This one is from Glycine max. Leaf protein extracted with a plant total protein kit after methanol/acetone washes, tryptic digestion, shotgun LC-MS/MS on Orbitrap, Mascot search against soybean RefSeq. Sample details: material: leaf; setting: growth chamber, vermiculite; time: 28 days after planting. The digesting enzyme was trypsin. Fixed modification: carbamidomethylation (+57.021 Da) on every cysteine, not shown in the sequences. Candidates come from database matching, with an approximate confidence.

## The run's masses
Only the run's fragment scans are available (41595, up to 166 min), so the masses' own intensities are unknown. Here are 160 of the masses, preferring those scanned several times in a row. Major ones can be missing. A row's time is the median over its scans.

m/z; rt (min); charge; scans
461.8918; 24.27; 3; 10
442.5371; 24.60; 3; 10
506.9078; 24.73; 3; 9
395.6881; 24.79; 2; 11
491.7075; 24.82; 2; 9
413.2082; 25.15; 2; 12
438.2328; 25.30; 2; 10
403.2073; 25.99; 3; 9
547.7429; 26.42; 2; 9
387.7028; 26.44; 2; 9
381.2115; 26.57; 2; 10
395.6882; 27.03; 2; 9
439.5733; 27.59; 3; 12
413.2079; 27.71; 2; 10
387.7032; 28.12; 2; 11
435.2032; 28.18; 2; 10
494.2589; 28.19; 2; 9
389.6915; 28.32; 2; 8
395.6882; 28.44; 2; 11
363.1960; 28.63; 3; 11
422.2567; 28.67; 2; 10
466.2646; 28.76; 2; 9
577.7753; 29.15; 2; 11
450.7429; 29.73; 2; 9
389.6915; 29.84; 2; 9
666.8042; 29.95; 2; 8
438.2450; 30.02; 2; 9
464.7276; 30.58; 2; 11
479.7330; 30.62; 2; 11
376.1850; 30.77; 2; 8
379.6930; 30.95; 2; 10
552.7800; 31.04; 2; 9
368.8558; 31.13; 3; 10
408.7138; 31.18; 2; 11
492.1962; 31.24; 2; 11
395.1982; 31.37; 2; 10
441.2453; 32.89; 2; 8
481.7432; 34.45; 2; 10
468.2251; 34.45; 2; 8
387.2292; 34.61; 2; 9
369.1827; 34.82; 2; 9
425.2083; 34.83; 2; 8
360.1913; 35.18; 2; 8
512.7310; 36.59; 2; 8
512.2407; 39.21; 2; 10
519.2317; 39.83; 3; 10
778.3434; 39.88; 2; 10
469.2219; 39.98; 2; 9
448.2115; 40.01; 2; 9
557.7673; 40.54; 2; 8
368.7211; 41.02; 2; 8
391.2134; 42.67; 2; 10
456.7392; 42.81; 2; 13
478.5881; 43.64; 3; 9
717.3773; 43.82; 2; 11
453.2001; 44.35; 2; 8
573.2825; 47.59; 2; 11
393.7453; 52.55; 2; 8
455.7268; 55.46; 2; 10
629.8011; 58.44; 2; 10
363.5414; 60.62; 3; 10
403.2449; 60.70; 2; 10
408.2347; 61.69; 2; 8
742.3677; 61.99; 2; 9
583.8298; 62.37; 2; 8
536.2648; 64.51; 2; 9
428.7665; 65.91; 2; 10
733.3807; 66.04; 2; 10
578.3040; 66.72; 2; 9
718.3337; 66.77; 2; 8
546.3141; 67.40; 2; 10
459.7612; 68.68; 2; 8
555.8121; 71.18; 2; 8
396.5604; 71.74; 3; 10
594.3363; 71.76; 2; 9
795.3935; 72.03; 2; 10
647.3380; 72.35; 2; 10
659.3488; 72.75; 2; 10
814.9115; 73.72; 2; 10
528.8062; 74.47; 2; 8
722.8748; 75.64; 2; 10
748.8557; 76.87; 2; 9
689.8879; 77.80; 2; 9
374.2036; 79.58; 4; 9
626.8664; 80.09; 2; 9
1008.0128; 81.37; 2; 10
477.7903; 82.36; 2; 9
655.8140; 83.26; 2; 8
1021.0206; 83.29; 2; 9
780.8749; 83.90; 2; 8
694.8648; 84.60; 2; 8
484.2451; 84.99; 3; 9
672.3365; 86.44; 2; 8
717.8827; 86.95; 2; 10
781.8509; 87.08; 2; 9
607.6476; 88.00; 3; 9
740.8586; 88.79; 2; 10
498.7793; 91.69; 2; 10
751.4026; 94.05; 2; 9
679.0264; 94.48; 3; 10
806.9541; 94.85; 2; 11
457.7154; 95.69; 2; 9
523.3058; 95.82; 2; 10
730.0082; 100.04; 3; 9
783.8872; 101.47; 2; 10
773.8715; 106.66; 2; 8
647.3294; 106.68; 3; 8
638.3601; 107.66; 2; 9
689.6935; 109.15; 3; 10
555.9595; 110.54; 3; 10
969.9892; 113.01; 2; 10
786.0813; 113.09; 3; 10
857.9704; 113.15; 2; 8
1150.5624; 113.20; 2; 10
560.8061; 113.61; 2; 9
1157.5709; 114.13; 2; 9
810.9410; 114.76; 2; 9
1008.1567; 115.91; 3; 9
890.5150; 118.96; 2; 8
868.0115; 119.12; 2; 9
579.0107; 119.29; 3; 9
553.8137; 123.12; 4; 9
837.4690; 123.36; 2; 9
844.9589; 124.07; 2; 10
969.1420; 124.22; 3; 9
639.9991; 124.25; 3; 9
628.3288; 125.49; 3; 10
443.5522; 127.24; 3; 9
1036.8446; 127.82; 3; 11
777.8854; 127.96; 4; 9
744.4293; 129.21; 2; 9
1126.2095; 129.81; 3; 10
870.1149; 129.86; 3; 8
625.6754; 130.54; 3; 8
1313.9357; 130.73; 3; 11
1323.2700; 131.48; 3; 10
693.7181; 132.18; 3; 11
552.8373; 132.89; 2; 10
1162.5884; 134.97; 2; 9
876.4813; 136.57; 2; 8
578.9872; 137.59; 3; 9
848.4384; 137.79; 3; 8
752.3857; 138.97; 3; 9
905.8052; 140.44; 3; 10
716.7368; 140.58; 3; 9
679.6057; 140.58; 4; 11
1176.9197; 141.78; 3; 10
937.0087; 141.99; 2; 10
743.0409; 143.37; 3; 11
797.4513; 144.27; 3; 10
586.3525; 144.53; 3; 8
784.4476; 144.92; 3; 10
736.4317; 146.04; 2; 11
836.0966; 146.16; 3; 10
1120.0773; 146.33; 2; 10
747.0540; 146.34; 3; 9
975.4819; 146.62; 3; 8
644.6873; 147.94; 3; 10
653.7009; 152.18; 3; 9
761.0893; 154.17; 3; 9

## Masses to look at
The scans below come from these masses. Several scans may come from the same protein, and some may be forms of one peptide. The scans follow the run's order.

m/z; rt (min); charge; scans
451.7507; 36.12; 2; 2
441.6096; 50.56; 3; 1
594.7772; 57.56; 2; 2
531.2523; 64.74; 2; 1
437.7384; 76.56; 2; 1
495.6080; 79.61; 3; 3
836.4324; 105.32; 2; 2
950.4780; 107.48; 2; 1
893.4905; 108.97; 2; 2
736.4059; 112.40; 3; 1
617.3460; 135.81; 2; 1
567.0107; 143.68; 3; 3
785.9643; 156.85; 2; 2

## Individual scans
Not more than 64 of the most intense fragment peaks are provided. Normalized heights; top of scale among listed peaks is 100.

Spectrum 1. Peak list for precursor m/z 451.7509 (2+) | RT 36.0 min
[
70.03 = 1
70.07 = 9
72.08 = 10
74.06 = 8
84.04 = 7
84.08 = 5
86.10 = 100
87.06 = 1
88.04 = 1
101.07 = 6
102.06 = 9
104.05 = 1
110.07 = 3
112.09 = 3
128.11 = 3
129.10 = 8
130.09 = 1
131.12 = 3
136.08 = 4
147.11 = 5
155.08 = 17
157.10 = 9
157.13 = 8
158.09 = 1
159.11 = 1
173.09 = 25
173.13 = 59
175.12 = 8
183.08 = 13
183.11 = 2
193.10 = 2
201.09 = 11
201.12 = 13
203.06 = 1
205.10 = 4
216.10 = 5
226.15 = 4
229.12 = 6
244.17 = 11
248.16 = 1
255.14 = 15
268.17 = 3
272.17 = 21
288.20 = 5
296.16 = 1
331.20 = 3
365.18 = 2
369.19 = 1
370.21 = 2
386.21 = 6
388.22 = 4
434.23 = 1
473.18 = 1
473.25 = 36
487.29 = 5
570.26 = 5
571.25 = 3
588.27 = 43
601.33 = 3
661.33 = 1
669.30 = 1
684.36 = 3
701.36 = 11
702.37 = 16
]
Assignment: TVTNVGSPK
Estimated confidence: 99%
Competing matches: -
Interpreted peaks:
147.11: y1 +K
244.17: y2 +P
331.20: y3 +S
388.22: y4 +G
487.29: y5 +V
601.33: y6 +N
702.37: y7 +T
201.12: b2 +TV
129.10: y1-H2O
130.09: y1-NH3
226.15: y2-H2O
370.21: y4-H2O
684.36: y7-H2O
183.11: b2-H2O
74.06: a1
173.13: a2
70.07: Imm-P
72.08: Imm-V
84.08: Imm-K-NH3
87.06: Imm-N
Probably mixed in: EALDSNPR [z=2] - y1 175.12, b2 201.09, y2 272.17, y3 386.21, y4 473.25, y5 588.27, y6 701.36

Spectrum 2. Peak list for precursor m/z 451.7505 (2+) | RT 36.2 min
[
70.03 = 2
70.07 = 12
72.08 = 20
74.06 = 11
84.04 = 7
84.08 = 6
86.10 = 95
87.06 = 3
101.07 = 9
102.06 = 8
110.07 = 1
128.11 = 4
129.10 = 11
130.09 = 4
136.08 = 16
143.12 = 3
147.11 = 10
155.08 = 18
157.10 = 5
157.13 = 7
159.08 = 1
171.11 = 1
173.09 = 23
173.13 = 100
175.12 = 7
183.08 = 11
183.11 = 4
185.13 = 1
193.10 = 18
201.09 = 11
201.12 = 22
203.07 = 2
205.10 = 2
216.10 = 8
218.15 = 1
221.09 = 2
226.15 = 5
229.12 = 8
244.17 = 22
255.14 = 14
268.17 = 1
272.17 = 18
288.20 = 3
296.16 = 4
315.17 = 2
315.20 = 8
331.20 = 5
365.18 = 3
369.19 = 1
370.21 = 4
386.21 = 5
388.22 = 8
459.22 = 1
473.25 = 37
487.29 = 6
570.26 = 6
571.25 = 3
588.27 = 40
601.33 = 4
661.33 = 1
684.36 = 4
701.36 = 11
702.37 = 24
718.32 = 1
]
Same precursor as scan 1 and at about the same time. Shared peaks include scan 1's b2, y1, y2, y3, y4, y5, y6 and y7.
Assignment: TVTNVGSPK
Estimated confidence: 99%
Competing matches: -
Interpreted peaks:
147.11: y1 +K
244.17: y2 +P
331.20: y3 +S
388.22: y4 +G
487.29: y5 +V
601.33: y6 +N
702.37: y7 +T
201.12: b2 +TV
129.10: y1-H2O
130.09: y1-NH3
226.15: y2-H2O
370.21: y4-H2O
183.11: b2-H2O
74.06: a1
173.13: a2
70.07: Imm-P
72.08: Imm-V
84.08: Imm-K-NH3
87.06: Imm-N
Probably mixed in: EALDSNPR [z=2] - y1 175.12, b2 201.09, y2 272.17, y3 386.21, y4 473.25, y5 588.27, y6 701.36

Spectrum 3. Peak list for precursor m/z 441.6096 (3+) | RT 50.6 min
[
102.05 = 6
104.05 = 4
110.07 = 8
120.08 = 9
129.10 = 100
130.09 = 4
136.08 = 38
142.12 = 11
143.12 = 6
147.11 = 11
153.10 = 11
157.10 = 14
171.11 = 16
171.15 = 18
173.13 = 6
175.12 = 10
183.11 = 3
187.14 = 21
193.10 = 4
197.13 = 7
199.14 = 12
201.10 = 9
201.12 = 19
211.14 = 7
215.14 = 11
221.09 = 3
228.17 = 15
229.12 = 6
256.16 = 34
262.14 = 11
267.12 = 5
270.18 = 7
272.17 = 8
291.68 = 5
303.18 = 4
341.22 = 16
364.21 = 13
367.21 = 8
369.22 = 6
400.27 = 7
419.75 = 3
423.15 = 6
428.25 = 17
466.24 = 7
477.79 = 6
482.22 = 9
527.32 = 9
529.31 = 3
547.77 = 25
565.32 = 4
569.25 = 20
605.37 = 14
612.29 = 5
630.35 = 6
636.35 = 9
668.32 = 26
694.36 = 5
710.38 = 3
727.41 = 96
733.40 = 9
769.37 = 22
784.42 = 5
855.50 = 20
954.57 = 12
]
Assignment: LGVVVKPTEKPR
Estimated confidence: 99%
Competing matches: -
Interpreted peaks:
175.12: y1 +R
272.17: y2 +P
400.27: y3 +K
529.31: y4 +E
630.35: y5 +T
727.41: y6 +P
364.21: y6++
855.50: y7 +K
428.25: y7++
954.57: y8 +V
477.79: y8++
527.32: y9++ +V
605.37: y11++ +GV
171.11: b2 +LG
270.18: b3 +V
710.38: y6-NH3
419.75: y7-NH3++
153.10: b2-H2O
143.12: a2
256.16: int(GVV)
102.05: Imm-E

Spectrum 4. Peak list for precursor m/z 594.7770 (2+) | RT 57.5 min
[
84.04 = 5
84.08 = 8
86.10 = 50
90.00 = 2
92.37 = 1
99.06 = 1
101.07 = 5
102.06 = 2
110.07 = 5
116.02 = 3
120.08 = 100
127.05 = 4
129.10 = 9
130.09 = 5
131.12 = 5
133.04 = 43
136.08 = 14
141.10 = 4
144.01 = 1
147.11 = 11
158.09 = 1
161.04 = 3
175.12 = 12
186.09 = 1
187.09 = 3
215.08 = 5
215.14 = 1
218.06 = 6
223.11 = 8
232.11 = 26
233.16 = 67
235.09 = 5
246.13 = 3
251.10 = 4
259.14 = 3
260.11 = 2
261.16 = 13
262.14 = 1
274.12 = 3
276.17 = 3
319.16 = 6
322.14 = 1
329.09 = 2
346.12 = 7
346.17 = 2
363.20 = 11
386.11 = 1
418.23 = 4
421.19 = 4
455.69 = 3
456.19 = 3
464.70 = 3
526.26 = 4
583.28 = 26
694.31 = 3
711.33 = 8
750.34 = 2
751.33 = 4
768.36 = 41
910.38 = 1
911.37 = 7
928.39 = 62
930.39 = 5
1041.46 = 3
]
Assignment: FLCGQGYSTR
Estimated confidence: 99%
Competing matches: -
Interpreted peaks:
175.12: y1 +R
276.17: y2 +T
363.20: y3 +S
526.26: y4 +Y
583.28: y5 +G
711.33: y6 +Q
768.36: y7 +G
928.39: y8 +C
464.70: y8++
261.16: b2 +FL
421.19: b3 +C
158.09: y1-NH3
259.14: y2-NH3
346.17: y3-NH3
694.31: y6-NH3
751.33: y7-NH3
910.38: y8-H2O
911.37: y8-NH3
455.69: y8-H2O++
456.19: y8-NH3++
233.16: a2
186.09: int(GQ)
218.06: int(CG)
223.11: int(YS-CO)
246.13: int(LC-CO)
251.10: int(YS)
274.12: int(LC)
346.12: int(CGQ)
84.04: Imm-Q-NH3
86.10: Imm-L/I
101.07: Imm-Q
120.08: Imm-F
133.04: Imm-C(cam)
136.08: Imm-Y

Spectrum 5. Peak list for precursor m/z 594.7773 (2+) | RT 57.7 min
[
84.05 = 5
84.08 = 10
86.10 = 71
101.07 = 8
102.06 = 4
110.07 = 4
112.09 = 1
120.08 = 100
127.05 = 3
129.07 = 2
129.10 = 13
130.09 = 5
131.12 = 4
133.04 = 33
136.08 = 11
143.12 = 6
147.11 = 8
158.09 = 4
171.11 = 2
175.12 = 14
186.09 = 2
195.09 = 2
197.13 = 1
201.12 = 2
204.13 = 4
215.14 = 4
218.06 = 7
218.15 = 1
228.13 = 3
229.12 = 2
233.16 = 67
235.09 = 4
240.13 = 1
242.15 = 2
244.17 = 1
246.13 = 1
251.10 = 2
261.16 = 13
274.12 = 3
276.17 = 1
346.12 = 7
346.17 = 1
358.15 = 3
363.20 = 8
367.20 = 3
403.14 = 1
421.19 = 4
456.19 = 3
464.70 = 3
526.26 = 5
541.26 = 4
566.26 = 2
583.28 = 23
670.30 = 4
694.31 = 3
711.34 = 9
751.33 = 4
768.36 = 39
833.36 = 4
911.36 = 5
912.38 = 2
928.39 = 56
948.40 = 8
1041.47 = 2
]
The same precursor as scan 4 and at about the same time. The peaks in common include that scan's y2, y3, y4, y5, y6, y7, y8 and y8++.
Assignment: FLCGQGYSTR
Estimated confidence: 99%
Competing matches: -
Interpreted peaks:
175.12: y1 +R
276.17: y2 +T
363.20: y3 +S
526.26: y4 +Y
583.28: y5 +G
711.34: y6 +Q
768.36: y7 +G
928.39: y8 +C
464.70: y8++
1041.47: y9 +L
261.16: b2 +FL
421.19: b3 +C
158.09: y1-NH3
346.17: y3-NH3
566.26: y5-NH3
694.31: y6-NH3
751.33: y7-NH3
911.36: y8-NH3
456.19: y8-NH3++
233.16: a2
186.09: int(GQ)
218.06: int(CG)
246.13: int(LC-CO)
251.10: int(YS)
274.12: int(LC)
346.12: int(CGQ)
403.14: int(CGQG)
84.05: Imm-Q-NH3
86.10: Imm-L/I
101.07: Imm-Q
112.09: Imm-R-NH3
120.08: Imm-F
133.04: Imm-C(cam)
136.08: Imm-Y

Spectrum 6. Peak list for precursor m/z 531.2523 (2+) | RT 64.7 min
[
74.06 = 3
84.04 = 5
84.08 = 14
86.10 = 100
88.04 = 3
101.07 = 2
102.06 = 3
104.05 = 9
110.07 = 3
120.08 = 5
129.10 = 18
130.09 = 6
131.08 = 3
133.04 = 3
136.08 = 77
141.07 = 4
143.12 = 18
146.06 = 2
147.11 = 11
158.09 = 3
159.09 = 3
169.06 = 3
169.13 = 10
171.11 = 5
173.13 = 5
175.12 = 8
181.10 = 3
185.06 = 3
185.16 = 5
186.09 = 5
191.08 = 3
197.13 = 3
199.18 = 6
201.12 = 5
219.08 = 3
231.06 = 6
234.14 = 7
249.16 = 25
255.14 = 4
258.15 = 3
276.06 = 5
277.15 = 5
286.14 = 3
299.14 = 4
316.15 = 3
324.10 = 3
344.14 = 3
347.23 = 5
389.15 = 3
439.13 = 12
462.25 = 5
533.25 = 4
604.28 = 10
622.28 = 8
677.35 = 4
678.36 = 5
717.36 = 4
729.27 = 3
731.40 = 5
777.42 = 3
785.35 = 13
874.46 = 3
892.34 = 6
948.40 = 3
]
Assignment: LYYCDLSK
Estimated confidence: 99%
Competing matches: -
Interpreted peaks:
147.11: y1 +K
234.14: y2 +S
347.23: y3 +L
462.25: y4 +D
622.28: y5 +C
785.35: y6 +Y
948.40: y7 +Y
277.15: b2 +LY
129.10: y1-H2O
130.09: y1-NH3
249.16: a2
173.13: int(LS-CO)
201.12: int(LS)
276.06: int(CD)
316.15: int(DLS)
324.10: int(YC)
389.15: int(CDL)
439.13: int(YCD)
84.08: Imm-K-NH3
86.10: Imm-L/I
88.04: Imm-D
133.04: Imm-C(cam)
136.08: Imm-Y

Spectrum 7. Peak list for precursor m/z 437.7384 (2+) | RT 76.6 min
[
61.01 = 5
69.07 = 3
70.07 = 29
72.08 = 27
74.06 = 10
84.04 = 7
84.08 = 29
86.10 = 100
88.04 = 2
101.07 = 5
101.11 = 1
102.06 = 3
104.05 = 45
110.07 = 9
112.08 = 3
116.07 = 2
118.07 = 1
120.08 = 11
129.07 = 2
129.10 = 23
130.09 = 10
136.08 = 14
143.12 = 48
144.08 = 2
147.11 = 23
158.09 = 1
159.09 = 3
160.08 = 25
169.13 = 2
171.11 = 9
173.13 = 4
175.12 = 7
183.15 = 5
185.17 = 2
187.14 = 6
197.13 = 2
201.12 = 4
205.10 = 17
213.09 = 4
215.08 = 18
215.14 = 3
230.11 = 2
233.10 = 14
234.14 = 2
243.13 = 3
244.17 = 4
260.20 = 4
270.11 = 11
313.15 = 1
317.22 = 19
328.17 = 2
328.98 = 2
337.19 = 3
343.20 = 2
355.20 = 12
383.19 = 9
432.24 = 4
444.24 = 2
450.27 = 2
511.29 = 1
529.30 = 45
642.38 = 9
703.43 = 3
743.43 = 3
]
Assignment: MTIPDGLK
Estimated confidence: 99%
Competing matches: -
Interpreted peaks:
147.11: y1 +K
260.20: y2 +L
317.22: y3 +G
432.24: y4 +D
529.30: y5 +P
642.38: y6 +I
743.43: y7 +T
233.10: b2 +MT
129.10: y1-H2O
130.09: y1-NH3
511.29: y5-H2O
215.08: b2-H2O
328.17: b3-H2O
205.10: a2
143.12: int(GL-CO)
171.11: int(GL)
187.14: int(TI-CO)
197.13: int(TI-H2O)
213.09: int(PD)
215.14: int(TI)
270.11: int(PDG)
383.19: int(IPDG)
70.07: Imm-P
74.06: Imm-T
84.08: Imm-K-NH3
86.10: Imm-L/I
88.04: Imm-D
101.11: Imm-K
104.05: Imm-M

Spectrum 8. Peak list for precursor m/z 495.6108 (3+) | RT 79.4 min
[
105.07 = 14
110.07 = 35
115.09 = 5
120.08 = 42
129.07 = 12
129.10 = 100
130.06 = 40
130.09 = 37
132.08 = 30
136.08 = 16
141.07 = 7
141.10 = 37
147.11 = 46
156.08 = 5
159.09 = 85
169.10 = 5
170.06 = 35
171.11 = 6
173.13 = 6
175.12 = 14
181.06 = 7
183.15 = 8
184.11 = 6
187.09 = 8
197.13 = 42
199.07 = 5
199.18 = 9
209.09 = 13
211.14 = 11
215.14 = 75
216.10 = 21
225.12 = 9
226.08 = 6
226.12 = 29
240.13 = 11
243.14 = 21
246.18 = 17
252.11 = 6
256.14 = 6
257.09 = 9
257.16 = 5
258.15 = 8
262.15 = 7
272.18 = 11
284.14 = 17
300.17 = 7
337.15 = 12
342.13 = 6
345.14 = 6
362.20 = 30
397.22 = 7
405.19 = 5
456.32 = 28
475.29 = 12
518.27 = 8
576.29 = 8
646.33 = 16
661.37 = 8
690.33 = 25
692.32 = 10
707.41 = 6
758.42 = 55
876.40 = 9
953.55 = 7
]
Assignment: ELLENKPWISQK
Estimated confidence: 99%
Competing matches: -
Interpreted peaks:
147.11: y1 +K
362.20: y3 +SQ
475.29: y4 +I
661.37: y5 +W
758.42: y6 +P
243.14: b2 +EL
129.10: y1-H2O
130.09: y1-NH3
257.16: y2-H2O
258.15: y2-NH3
225.12: b2-H2O
215.14: a2
397.22: int(PWI)
159.09: Imm-W

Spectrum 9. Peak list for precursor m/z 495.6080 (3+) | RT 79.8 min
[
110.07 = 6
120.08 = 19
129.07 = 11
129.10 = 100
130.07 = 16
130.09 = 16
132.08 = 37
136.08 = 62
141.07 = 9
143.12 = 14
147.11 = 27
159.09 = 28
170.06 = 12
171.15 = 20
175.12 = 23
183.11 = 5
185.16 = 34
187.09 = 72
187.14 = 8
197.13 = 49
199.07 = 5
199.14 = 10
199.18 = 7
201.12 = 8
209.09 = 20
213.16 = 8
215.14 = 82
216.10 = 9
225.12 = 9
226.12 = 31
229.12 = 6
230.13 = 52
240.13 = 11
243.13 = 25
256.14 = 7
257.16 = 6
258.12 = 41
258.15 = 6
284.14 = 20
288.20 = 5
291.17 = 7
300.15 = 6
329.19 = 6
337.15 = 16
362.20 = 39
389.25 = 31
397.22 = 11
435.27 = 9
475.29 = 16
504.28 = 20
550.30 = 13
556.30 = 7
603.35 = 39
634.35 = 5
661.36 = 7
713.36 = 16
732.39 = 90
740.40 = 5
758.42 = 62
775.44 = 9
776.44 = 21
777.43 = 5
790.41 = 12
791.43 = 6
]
Same precursor as scan 8 and at about the same time. Recurring here: scan 8's b2, y1, y3, y4, y5 and y6.
Assignment: ELLENKPWISQK
Estimated confidence: 99%
Competing matches: -
Interpreted peaks:
147.11: y1 +K
362.20: y3 +SQ
475.29: y4 +I
661.36: y5 +W
758.42: y6 +P
243.13: b2 +EL
129.10: y1-H2O
130.09: y1-NH3
257.16: y2-H2O
258.15: y2-NH3
740.40: y6-H2O
556.30: y9-H2O++
225.12: b2-H2O
215.14: a2
397.22: int(PWI)
159.09: Imm-W

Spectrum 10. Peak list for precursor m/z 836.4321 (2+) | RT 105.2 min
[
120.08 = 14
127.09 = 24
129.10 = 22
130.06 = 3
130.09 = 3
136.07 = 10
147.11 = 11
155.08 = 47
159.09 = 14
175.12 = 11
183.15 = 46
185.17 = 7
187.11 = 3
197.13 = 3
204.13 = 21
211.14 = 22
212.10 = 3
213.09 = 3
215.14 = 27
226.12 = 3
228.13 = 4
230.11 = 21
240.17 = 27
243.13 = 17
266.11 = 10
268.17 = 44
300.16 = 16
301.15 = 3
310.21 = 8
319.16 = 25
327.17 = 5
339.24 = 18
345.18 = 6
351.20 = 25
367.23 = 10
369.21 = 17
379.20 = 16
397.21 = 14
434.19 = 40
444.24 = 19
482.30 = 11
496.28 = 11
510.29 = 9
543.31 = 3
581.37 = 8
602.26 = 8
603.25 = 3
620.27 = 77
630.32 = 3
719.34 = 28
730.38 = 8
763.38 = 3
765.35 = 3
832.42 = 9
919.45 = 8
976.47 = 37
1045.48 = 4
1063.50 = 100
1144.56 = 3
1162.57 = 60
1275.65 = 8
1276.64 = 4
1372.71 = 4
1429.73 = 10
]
Assignment: LEGPIVSGSLVWDDGK
Estimated confidence: 99%
Competing matches: -
Interpreted peaks:
147.11: y1 +K
204.13: y2 +G
319.16: y3 +D
434.19: y4 +D
620.27: y5 +W
719.34: y6 +V
832.42: y7 +L
919.45: y8 +S
976.47: y9 +G
1063.50: y10 +S
1162.57: y11 +V
1275.65: y12 +I
1372.71: y13 +P
1429.73: y14 +G
243.13: b2 +LE
300.16: b3 +G
397.21: b4 +P
510.29: b5 +I
129.10: y1-H2O
130.09: y1-NH3
187.11: y2-NH3
301.15: y3-H2O
602.26: y5-H2O
1045.48: y10-H2O
1144.56: y11-H2O
379.20: b4-H2O
215.14: a2
369.21: a4
482.30: a5
127.09: int(GP-CO)
155.08: int(GP)
183.15: int(PI-CO)
211.14: int(PI)
268.17: int(GPI)
310.21: int(PIV)
345.18: int(SGSL)
367.23: int(GPIV)
159.09: Imm-W

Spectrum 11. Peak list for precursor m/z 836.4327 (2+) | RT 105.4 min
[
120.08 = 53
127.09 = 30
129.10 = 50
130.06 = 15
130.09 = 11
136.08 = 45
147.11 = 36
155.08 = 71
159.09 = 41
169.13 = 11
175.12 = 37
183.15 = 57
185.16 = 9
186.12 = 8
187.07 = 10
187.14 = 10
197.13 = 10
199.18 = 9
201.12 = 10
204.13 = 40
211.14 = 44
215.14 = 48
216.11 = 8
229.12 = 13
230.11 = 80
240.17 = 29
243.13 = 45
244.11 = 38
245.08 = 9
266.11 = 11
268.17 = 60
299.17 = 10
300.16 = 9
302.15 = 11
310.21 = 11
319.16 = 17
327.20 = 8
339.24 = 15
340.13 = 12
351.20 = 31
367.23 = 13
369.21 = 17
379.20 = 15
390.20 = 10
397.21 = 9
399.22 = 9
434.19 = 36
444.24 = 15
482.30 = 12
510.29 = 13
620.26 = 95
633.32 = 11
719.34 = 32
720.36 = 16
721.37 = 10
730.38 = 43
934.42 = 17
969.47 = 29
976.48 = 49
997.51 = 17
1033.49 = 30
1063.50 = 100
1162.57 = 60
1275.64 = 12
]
Same precursor as scan 10 and at about the same time. The peaks in common include that scan's y3, y4, y5, y6, y9, y10, y11 and y12.
Assignment: LEGPIVSGSLVWDDGK
Estimated confidence: 99%
Competing matches: -
Interpreted peaks:
147.11: y1 +K
204.13: y2 +G
319.16: y3 +D
434.19: y4 +D
620.26: y5 +W
719.34: y6 +V
976.48: y9 +GSL
1063.50: y10 +S
1162.57: y11 +V
1275.64: y12 +I
243.13: b2 +LE
300.16: b3 +G
397.21: b4 +P
510.29: b5 +I
129.10: y1-H2O
130.09: y1-NH3
186.12: y2-H2O
379.20: b4-H2O
215.14: a2
369.21: a4
482.30: a5
268.17: int(GPI)
310.21: int(PIV)
367.23: int(GPIV)
159.09: Imm-W

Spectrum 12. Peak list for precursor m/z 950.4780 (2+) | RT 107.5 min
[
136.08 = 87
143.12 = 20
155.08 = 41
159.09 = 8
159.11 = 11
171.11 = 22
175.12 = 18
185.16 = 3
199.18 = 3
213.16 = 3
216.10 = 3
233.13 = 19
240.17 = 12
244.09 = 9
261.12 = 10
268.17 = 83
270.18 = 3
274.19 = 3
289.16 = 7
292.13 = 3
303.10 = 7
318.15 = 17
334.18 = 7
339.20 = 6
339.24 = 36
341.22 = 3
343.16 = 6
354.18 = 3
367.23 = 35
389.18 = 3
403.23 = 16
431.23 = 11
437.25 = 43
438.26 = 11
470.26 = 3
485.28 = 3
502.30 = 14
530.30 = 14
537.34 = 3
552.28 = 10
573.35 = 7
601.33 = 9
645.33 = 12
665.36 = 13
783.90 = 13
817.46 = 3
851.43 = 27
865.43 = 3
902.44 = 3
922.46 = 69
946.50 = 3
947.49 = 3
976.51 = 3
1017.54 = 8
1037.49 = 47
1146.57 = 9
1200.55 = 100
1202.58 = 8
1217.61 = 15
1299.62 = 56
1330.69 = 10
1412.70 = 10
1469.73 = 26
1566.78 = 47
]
Assignment: AVYPGLVYDAGEIDYVR
Estimated confidence: 99%
Competing matches: -
Interpreted peaks:
175.12: y1 +R
274.19: y2 +V
437.25: y3 +Y
552.28: y4 +D
665.36: y5 +I
851.43: y7 +GE
922.46: y8 +A
1037.49: y9 +D
1200.55: y10 +Y
1299.62: y11 +V
1412.70: y12 +L
1469.73: y13 +G
1566.78: y14 +P
783.90: y14++
865.43: y15++ +Y
171.11: b2 +AV
334.18: b3 +Y
431.23: b4 +P
601.33: b6 +GL
143.12: a2
403.23: a4
155.08: int(PG)
185.16: int(LV-CO)
213.16: int(LV)
233.13: int(YP-CO)
244.09: int(DAG)
261.12: int(YP)
268.17: int(PGL)
270.18: int(GLV)
318.15: int(YPG)
367.23: int(PGLV)
530.30: int(PGLVY)
645.33: int(PGLVYD)
136.08: Imm-Y

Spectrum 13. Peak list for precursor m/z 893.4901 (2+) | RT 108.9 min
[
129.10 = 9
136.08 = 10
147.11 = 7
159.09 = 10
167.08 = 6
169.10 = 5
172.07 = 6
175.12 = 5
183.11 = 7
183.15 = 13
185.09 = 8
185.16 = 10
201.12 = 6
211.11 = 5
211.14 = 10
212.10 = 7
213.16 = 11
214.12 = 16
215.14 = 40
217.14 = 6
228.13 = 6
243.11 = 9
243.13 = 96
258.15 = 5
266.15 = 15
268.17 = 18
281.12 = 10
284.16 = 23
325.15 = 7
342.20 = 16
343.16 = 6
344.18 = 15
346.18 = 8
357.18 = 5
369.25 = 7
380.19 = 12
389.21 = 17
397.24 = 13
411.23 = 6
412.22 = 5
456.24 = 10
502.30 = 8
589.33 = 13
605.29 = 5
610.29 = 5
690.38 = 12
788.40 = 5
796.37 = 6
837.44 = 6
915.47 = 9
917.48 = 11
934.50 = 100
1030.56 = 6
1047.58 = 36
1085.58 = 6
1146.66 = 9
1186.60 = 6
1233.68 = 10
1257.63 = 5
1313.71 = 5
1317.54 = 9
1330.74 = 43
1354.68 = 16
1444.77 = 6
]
Assignment: IEVNPSVLPFTSLNQK
Estimated confidence: 99%
Competing matches: -
Interpreted peaks:
147.11: y1 +K
389.21: y3 +NQ
502.30: y4 +L
589.33: y5 +S
690.38: y6 +T
837.44: y7 +F
934.50: y8 +P
1047.58: y9 +L
1146.66: y10 +V
1233.68: y11 +S
1330.74: y12 +P
1444.77: y13 +N
243.13: b2 +IE
342.20: b3 +V
456.24: b4 +N
129.10: y1-H2O
258.15: y2-NH3
917.48: y8-NH3
1030.56: y9-NH3
1313.71: y12-NH3
215.14: a2
167.08: int(PS-H2O)
183.11: int(SL-H2O)
183.15: int(LP-CO)
185.09: int(PS)
185.16: int(VL-CO)
201.12: int(SL)
211.14: int(LP)
212.10: int(NP)
213.16: int(VL)
214.12: int(VN)
228.13: int(LN)
243.11: int(NQ)
266.15: int(PSV-H2O)
284.16: int(PSV)
325.15: int(EVN-H2O)
343.16: int(EVN)
346.18: int(PFT)
397.24: int(PSVL)

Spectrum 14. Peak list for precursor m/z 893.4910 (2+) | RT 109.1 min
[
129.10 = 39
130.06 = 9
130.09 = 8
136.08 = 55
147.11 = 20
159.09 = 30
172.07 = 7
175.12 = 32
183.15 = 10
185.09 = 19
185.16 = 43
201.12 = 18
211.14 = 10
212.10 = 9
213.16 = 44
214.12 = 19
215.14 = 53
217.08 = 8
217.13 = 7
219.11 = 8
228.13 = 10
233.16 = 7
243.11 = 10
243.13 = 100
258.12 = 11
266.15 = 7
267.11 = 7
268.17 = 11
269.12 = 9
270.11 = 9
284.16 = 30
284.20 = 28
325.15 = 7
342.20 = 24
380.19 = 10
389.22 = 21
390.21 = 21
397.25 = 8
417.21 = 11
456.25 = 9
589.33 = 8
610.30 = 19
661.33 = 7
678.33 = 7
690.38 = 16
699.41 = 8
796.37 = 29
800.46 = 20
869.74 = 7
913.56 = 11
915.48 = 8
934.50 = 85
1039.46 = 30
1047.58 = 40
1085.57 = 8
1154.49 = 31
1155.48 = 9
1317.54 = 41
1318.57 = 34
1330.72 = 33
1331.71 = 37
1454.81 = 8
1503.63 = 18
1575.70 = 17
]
The same precursor as scan 13 and at about the same time. Shared peaks include that scan's b4, y1, y3, y5, y6, y8, y9 and y12.
Assignment: IEVNPSVLPFTSLNQK
Estimated confidence: 99%
Competing matches: -
Interpreted peaks:
147.11: y1 +K
389.22: y3 +NQ
589.33: y5 +SL
690.38: y6 +T
934.50: y8 +PF
1047.58: y9 +L
1330.72: y12 +PSV
243.13: b2 +IE
342.20: b3 +V
456.25: b4 +N
129.10: y1-H2O
130.09: y1-NH3
215.14: a2
266.15: int(PSV-H2O)
284.16: int(PSV)
397.25: int(PSVL)

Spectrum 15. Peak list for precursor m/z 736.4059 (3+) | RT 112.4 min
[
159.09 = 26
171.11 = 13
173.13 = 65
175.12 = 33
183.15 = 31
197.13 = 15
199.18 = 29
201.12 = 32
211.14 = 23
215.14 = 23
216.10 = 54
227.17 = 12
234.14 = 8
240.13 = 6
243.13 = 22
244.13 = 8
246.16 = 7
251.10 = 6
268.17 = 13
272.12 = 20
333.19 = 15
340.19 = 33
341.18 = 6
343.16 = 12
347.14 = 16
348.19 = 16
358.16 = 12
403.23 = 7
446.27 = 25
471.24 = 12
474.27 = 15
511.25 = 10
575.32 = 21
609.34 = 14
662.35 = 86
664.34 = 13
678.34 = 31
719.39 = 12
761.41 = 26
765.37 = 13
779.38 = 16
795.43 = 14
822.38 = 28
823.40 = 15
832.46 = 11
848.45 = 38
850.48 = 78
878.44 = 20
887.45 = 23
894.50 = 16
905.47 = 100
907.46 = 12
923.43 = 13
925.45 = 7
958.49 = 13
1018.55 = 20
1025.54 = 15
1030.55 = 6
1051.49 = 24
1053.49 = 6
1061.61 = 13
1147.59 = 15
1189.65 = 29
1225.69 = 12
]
Assignment: TGSLLHQLPIEIGSVSEISAR
Estimated confidence: 99%
Competing matches: -
Interpreted peaks:
175.12: y1 +R
246.16: y2 +A
333.19: y3 +S
446.27: y4 +I
575.32: y5 +E
662.35: y6 +S
761.41: y7 +V
848.45: y8 +S
905.47: y9 +G
1018.55: y10 +I
1147.59: y11 +E
609.34: b6
850.48: b8 +QL
474.27: b9++ +P
1189.65: b11 +IE
887.45: y9-H2O
341.18: b4-H2O
719.39: b7-H2O
832.46: b8-H2O
171.11: int(IG)
173.13: int(SL-CO)
183.15: int(LP-CO)
199.18: int(LL-CO)
201.12: int(SL)
211.14: int(LP)
215.14: int(IE-CO)
227.17: int(LL)
243.13: int(IE)
244.13: int(GSV)
340.19: int(PIE)

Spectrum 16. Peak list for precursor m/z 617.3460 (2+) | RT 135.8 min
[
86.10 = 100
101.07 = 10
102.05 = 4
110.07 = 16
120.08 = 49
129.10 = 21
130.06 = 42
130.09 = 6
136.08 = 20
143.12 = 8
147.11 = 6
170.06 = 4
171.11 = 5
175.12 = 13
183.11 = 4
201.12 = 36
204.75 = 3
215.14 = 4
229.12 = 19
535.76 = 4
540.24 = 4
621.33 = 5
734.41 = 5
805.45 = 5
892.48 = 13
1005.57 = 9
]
Assignment: DILSAIFEVAR
Estimated confidence: 99%
Competing matches: -
Interpreted peaks:
175.12: y1 +R
621.33: y5
734.41: y6 +I
805.45: y7 +A
892.48: y8 +S
1005.57: y9 +L
229.12: b2 +DI
201.12: a2
143.12: int(VA-CO)
171.11: int(VA)
86.10: Imm-L/I
102.05: Imm-E
120.08: Imm-F

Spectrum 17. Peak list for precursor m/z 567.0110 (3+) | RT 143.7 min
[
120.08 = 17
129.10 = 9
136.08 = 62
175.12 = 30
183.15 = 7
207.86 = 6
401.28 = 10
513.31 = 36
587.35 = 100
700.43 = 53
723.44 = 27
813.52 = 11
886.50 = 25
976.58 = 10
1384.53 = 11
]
Assignment: KSSPLPIYLIGELLR
Estimated confidence: 99%
Competing matches: -
Interpreted peaks:
175.12: y1 +R
401.28: y3 +LL
587.35: y5 +GE
700.43: y6 +I
813.52: y7 +L
976.58: y8 +Y
513.31: b5
723.44: b7 +PI
886.50: b8 +Y
136.08: Imm-Y

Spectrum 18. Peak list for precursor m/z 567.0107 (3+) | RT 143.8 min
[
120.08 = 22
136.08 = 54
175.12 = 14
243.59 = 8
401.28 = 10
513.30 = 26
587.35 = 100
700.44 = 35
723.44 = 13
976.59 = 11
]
Same precursor as scan 17 and at about the same time. Recurring here: that scan's b5, b7, y1, y3, y5, y6 and y8.
Assignment: KSSPLPIYLIGELLR
Estimated confidence: 90%
Competing matches: -
Interpreted peaks:
175.12: y1 +R
401.28: y3 +LL
587.35: y5 +GE
700.44: y6 +I
976.59: y8 +YL
513.30: b5
723.44: b7 +PI
136.08: Imm-Y

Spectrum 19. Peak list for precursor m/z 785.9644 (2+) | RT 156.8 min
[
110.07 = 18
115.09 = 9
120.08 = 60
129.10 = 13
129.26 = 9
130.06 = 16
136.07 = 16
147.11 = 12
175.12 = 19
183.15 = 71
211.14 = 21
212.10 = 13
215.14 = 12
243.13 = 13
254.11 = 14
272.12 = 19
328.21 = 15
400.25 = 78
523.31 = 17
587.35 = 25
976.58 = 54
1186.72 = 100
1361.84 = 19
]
Relative to scan 18, the neutral mass is about 128.10 Da lighter. Shared peaks include scan 18's y1, y5 and y8.
Assignment: SSPLPIYLIGELLR
Estimated confidence: 90%
Competing matches: -
Interpreted peaks:
175.12: y1 +R
587.35: y5
976.58: y8 +YLI
1186.72: y10 +PI
272.12: b3 +SSP
254.11: b3-H2O
136.07: Imm-Y

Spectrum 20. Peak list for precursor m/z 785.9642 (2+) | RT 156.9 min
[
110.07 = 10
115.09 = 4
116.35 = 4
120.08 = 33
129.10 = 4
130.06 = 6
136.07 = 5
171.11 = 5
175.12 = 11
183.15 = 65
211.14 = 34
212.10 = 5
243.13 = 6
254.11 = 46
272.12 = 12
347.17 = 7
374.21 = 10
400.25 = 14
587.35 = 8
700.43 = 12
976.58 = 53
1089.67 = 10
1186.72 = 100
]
The same precursor as scan 19 and at about the same time. Shared peaks include that scan's b3, y1, y5, y8 and y10.
Assignment: SSPLPIYLIGELLR
Estimated confidence: 99%
Competing matches: -
Interpreted peaks:
175.12: y1 +R
587.35: y5
700.43: y6 +I
976.58: y8 +YL
1089.67: y9 +I
1186.72: y10 +P
272.12: b3 +SSP
254.11: b3-H2O
171.11: int(IG)
183.15: int(PL-CO)
211.14: int(PL)
243.13: int(EL)
374.21: int(PIY)
136.07: Imm-Y

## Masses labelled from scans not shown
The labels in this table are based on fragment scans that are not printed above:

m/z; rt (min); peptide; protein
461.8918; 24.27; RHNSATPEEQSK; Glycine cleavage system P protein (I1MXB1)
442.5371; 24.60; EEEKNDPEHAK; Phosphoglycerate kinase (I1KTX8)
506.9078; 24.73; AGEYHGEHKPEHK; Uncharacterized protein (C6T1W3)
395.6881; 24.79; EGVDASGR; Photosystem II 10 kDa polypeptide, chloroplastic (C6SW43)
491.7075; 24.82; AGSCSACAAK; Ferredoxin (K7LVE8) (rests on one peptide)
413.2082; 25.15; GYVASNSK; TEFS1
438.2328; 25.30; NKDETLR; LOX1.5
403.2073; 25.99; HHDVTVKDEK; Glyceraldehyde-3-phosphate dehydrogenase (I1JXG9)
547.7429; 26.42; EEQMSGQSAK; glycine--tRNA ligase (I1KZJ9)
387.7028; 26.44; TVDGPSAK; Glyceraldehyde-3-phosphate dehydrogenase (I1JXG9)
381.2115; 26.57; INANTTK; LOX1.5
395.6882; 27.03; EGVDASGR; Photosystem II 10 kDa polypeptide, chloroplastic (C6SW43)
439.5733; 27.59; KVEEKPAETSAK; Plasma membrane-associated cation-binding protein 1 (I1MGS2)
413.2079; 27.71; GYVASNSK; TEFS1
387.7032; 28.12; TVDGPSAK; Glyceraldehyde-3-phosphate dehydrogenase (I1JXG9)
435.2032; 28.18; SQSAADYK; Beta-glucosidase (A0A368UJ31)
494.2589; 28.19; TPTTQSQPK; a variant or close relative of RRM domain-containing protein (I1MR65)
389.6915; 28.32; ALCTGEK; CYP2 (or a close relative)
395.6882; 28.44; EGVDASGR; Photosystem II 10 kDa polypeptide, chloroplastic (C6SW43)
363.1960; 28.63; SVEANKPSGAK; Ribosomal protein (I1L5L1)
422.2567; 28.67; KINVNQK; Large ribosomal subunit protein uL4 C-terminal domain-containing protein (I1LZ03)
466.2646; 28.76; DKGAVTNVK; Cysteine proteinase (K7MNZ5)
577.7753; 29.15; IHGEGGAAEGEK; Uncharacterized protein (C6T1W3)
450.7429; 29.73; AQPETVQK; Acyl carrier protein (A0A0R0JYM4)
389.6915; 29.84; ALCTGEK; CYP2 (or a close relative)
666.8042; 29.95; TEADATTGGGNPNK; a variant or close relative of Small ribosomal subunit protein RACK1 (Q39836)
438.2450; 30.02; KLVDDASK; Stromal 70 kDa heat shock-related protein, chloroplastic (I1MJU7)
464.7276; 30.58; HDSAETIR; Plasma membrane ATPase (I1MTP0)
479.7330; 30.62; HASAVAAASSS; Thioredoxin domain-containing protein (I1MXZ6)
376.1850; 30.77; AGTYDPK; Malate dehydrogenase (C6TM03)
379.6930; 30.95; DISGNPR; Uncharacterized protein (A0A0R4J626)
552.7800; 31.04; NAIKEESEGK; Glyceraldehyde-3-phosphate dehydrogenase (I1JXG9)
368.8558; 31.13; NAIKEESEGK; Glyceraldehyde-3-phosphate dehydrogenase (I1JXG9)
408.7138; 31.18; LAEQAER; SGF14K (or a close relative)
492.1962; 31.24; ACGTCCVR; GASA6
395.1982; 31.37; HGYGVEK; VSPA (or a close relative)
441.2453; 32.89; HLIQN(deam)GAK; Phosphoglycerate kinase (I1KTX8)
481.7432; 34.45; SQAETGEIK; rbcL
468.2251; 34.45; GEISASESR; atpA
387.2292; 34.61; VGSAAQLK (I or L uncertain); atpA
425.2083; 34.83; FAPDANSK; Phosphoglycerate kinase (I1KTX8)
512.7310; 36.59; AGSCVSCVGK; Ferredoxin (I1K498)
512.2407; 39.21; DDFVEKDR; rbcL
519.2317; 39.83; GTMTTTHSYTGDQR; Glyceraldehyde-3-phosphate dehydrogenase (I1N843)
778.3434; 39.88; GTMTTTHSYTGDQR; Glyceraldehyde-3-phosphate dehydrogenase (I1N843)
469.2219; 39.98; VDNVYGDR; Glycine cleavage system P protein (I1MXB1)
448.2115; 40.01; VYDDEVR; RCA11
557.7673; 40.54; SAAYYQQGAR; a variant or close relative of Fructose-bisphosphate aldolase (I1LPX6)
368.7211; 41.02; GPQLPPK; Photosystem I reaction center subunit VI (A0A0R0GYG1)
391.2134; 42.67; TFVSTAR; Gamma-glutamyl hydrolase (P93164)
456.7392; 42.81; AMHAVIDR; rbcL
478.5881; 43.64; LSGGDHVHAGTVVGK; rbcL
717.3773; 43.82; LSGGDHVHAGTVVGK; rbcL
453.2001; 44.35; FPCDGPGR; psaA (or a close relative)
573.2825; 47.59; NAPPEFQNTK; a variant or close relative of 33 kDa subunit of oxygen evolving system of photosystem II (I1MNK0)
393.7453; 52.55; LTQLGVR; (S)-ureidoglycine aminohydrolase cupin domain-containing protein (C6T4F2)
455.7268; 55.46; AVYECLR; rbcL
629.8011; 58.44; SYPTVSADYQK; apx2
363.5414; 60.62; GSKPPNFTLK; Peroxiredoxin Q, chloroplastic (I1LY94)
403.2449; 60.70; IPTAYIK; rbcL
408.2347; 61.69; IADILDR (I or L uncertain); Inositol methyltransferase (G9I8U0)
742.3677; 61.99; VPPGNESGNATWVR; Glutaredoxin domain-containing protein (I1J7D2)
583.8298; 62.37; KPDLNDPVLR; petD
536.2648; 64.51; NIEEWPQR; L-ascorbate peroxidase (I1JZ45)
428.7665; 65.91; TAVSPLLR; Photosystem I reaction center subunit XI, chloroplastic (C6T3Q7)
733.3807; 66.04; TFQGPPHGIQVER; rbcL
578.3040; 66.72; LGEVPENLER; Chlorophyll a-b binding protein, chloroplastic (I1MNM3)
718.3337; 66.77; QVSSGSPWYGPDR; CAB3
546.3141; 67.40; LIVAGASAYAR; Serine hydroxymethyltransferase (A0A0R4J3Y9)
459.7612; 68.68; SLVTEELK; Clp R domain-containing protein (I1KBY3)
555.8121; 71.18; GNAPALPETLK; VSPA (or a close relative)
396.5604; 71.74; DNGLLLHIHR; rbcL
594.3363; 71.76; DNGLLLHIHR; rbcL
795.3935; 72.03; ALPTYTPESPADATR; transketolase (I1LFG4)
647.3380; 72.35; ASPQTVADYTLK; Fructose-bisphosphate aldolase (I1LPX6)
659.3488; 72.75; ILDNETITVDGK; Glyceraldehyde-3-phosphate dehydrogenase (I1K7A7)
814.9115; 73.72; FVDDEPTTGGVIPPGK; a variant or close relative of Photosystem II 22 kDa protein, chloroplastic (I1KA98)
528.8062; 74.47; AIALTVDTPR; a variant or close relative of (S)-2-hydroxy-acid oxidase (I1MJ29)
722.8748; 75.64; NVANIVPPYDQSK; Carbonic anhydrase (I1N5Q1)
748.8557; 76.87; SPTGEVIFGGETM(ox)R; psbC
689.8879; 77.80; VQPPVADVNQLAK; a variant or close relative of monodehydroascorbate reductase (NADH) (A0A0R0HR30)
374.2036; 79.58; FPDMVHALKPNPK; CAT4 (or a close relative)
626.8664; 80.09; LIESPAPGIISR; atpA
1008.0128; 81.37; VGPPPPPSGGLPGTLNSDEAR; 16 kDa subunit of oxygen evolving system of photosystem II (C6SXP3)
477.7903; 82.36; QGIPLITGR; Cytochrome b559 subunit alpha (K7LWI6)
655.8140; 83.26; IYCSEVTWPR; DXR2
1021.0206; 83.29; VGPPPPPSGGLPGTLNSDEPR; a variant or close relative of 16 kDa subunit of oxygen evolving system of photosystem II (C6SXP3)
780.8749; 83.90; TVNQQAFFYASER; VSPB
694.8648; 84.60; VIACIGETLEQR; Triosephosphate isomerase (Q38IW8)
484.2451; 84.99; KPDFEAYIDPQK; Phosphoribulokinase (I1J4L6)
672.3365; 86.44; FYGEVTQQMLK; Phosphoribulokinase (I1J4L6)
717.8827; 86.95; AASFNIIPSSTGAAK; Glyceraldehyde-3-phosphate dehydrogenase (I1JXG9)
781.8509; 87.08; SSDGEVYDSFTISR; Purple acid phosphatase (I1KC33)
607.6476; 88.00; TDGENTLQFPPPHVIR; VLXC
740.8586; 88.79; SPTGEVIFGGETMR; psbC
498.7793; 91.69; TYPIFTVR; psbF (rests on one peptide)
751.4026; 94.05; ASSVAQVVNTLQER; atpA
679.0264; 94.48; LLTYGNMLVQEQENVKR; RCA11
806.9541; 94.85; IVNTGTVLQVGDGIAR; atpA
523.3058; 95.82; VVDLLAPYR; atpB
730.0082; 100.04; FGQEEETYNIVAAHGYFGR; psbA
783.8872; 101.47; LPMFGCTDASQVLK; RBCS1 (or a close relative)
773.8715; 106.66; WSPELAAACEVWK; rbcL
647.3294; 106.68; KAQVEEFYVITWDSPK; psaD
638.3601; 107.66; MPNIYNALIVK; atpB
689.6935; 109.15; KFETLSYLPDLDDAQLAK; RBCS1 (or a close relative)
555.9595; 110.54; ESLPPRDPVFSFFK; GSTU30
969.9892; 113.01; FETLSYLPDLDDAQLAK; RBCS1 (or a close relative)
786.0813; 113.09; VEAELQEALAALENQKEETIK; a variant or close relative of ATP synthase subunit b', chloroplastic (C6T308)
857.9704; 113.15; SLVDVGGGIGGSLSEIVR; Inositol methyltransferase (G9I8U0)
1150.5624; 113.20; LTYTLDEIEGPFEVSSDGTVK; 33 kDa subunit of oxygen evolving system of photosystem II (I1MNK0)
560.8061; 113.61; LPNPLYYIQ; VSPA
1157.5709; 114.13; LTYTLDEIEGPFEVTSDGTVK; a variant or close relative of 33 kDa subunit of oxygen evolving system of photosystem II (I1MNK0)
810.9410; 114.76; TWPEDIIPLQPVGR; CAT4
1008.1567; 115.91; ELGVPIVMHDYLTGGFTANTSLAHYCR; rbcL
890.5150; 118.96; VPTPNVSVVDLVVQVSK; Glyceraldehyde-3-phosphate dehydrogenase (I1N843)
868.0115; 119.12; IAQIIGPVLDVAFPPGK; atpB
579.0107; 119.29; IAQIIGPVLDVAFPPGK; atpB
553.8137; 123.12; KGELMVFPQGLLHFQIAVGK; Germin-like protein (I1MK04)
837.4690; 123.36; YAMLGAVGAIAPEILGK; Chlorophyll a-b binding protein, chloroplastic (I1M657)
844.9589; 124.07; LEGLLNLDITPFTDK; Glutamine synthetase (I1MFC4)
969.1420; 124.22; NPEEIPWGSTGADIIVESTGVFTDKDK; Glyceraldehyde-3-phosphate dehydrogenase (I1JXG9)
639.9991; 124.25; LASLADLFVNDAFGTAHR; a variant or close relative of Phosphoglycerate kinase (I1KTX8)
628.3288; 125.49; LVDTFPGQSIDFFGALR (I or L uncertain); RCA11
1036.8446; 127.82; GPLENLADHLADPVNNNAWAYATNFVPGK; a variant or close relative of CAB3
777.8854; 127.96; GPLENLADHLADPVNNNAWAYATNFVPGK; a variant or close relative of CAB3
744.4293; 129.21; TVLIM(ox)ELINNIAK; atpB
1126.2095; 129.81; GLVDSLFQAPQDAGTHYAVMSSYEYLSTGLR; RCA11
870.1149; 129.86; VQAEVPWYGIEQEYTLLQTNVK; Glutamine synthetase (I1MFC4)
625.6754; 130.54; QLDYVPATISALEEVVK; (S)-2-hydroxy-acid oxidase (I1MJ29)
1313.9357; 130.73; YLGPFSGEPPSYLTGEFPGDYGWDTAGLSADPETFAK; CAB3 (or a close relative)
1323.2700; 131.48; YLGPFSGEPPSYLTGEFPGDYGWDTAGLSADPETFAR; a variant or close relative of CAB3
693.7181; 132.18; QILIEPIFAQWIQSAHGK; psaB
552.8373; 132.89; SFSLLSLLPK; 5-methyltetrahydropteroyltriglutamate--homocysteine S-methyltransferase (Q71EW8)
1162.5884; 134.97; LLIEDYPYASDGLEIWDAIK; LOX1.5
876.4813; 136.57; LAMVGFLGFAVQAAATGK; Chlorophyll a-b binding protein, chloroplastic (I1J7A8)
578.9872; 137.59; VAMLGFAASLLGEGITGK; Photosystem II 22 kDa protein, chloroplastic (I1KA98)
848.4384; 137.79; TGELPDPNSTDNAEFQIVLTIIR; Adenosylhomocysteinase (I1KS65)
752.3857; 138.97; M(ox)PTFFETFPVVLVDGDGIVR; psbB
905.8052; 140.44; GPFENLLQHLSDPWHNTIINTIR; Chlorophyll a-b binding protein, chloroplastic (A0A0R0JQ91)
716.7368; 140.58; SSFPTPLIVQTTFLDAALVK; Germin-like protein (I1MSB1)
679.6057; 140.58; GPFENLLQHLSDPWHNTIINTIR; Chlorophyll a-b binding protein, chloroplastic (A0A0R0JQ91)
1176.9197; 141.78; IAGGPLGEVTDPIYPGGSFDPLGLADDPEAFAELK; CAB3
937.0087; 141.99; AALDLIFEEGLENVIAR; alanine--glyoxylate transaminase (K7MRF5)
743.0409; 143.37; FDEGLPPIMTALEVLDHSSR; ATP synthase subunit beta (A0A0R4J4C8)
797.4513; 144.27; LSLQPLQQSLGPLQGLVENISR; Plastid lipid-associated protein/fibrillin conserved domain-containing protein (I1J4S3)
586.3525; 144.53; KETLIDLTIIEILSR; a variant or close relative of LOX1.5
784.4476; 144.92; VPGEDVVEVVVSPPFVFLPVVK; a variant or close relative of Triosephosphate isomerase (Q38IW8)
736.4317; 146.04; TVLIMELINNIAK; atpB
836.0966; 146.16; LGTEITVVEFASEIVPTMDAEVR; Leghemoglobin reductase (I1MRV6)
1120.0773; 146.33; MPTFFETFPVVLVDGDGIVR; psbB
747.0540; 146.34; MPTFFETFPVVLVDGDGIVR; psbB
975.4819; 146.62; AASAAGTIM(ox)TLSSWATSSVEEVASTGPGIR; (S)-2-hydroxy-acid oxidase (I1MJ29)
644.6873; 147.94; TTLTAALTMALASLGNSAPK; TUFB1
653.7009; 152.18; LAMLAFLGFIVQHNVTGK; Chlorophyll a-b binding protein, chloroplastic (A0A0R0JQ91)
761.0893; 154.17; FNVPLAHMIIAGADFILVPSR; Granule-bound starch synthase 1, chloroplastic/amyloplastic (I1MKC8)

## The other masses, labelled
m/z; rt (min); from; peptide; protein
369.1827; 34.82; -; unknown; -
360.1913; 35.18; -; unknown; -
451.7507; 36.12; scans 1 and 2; TVTNVGSPK; Cucumisin (K7LRM8)
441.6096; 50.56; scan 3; LGVVVKPTEKPR; 30S ribosomal protein 3, chloroplastic (C6SYP6)
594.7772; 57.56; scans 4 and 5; FLCGQGYSTR; Cucumisin (K7LRM8)
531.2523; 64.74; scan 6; LYYCDLSK; Prolyl endopeptidase (I1JSY1)
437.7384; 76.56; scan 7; MTIPDGLK; Large ribosomal subunit protein uL6c (I1MPT8)
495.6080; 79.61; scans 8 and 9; ELLENKPWISQK; 30S ribosomal protein 3, chloroplastic (C6SYP6)
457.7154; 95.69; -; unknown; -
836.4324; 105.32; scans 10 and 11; LEGPIVSGSLVWDDGK; Cucumisin (K7LRM8)
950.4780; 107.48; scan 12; AVYPGLVYDAGEIDYVR; Cucumisin (K7LRM8)
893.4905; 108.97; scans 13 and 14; IEVNPSVLPFTSLNQK; Cucumisin (K7LRM8)
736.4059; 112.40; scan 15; TGSLLHQLPIEIGSVSEISAR; Prolyl endopeptidase (I1JSY1)
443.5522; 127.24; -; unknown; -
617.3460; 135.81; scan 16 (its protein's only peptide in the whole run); DILSAIFEVAR; aspartate carbamoyltransferase (C6TIY9) (rests on one peptide)
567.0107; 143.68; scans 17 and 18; KSSPLPIYLIGELLR; FAD8.2
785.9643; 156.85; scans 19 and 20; SSPLPIYLIGELLR; FAD8.2

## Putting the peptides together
- Scans 1, 2, 4, 5, 10, 11, 12, 13 and 14: 5 peptides of Cucumisin (LOC547512, K7LRM8). These scans cover residues 588-614, 661-669, 684-699 and 710-725 of its 738 residues.
- Scans 3, 8 and 9: 2 peptides of 30S ribosomal protein 3, chloroplastic (LOC100306266, C6SYP6). These scans cover residues 67-78 and 123-134 of its 158 residues.
- Scans 6 and 15: 2 peptides of Prolyl endopeptidase (LOC100776544, I1JSY1). These scans cover residues 267-274 and 378-398 of its 727 residues.
- Scans 17, 18, 19 and 20: 2 peptides of Chloroplast fatty acid desaturase 8 (FAD8.2, C6T7L5). These scans cover residues 409-423 of its 453 residues.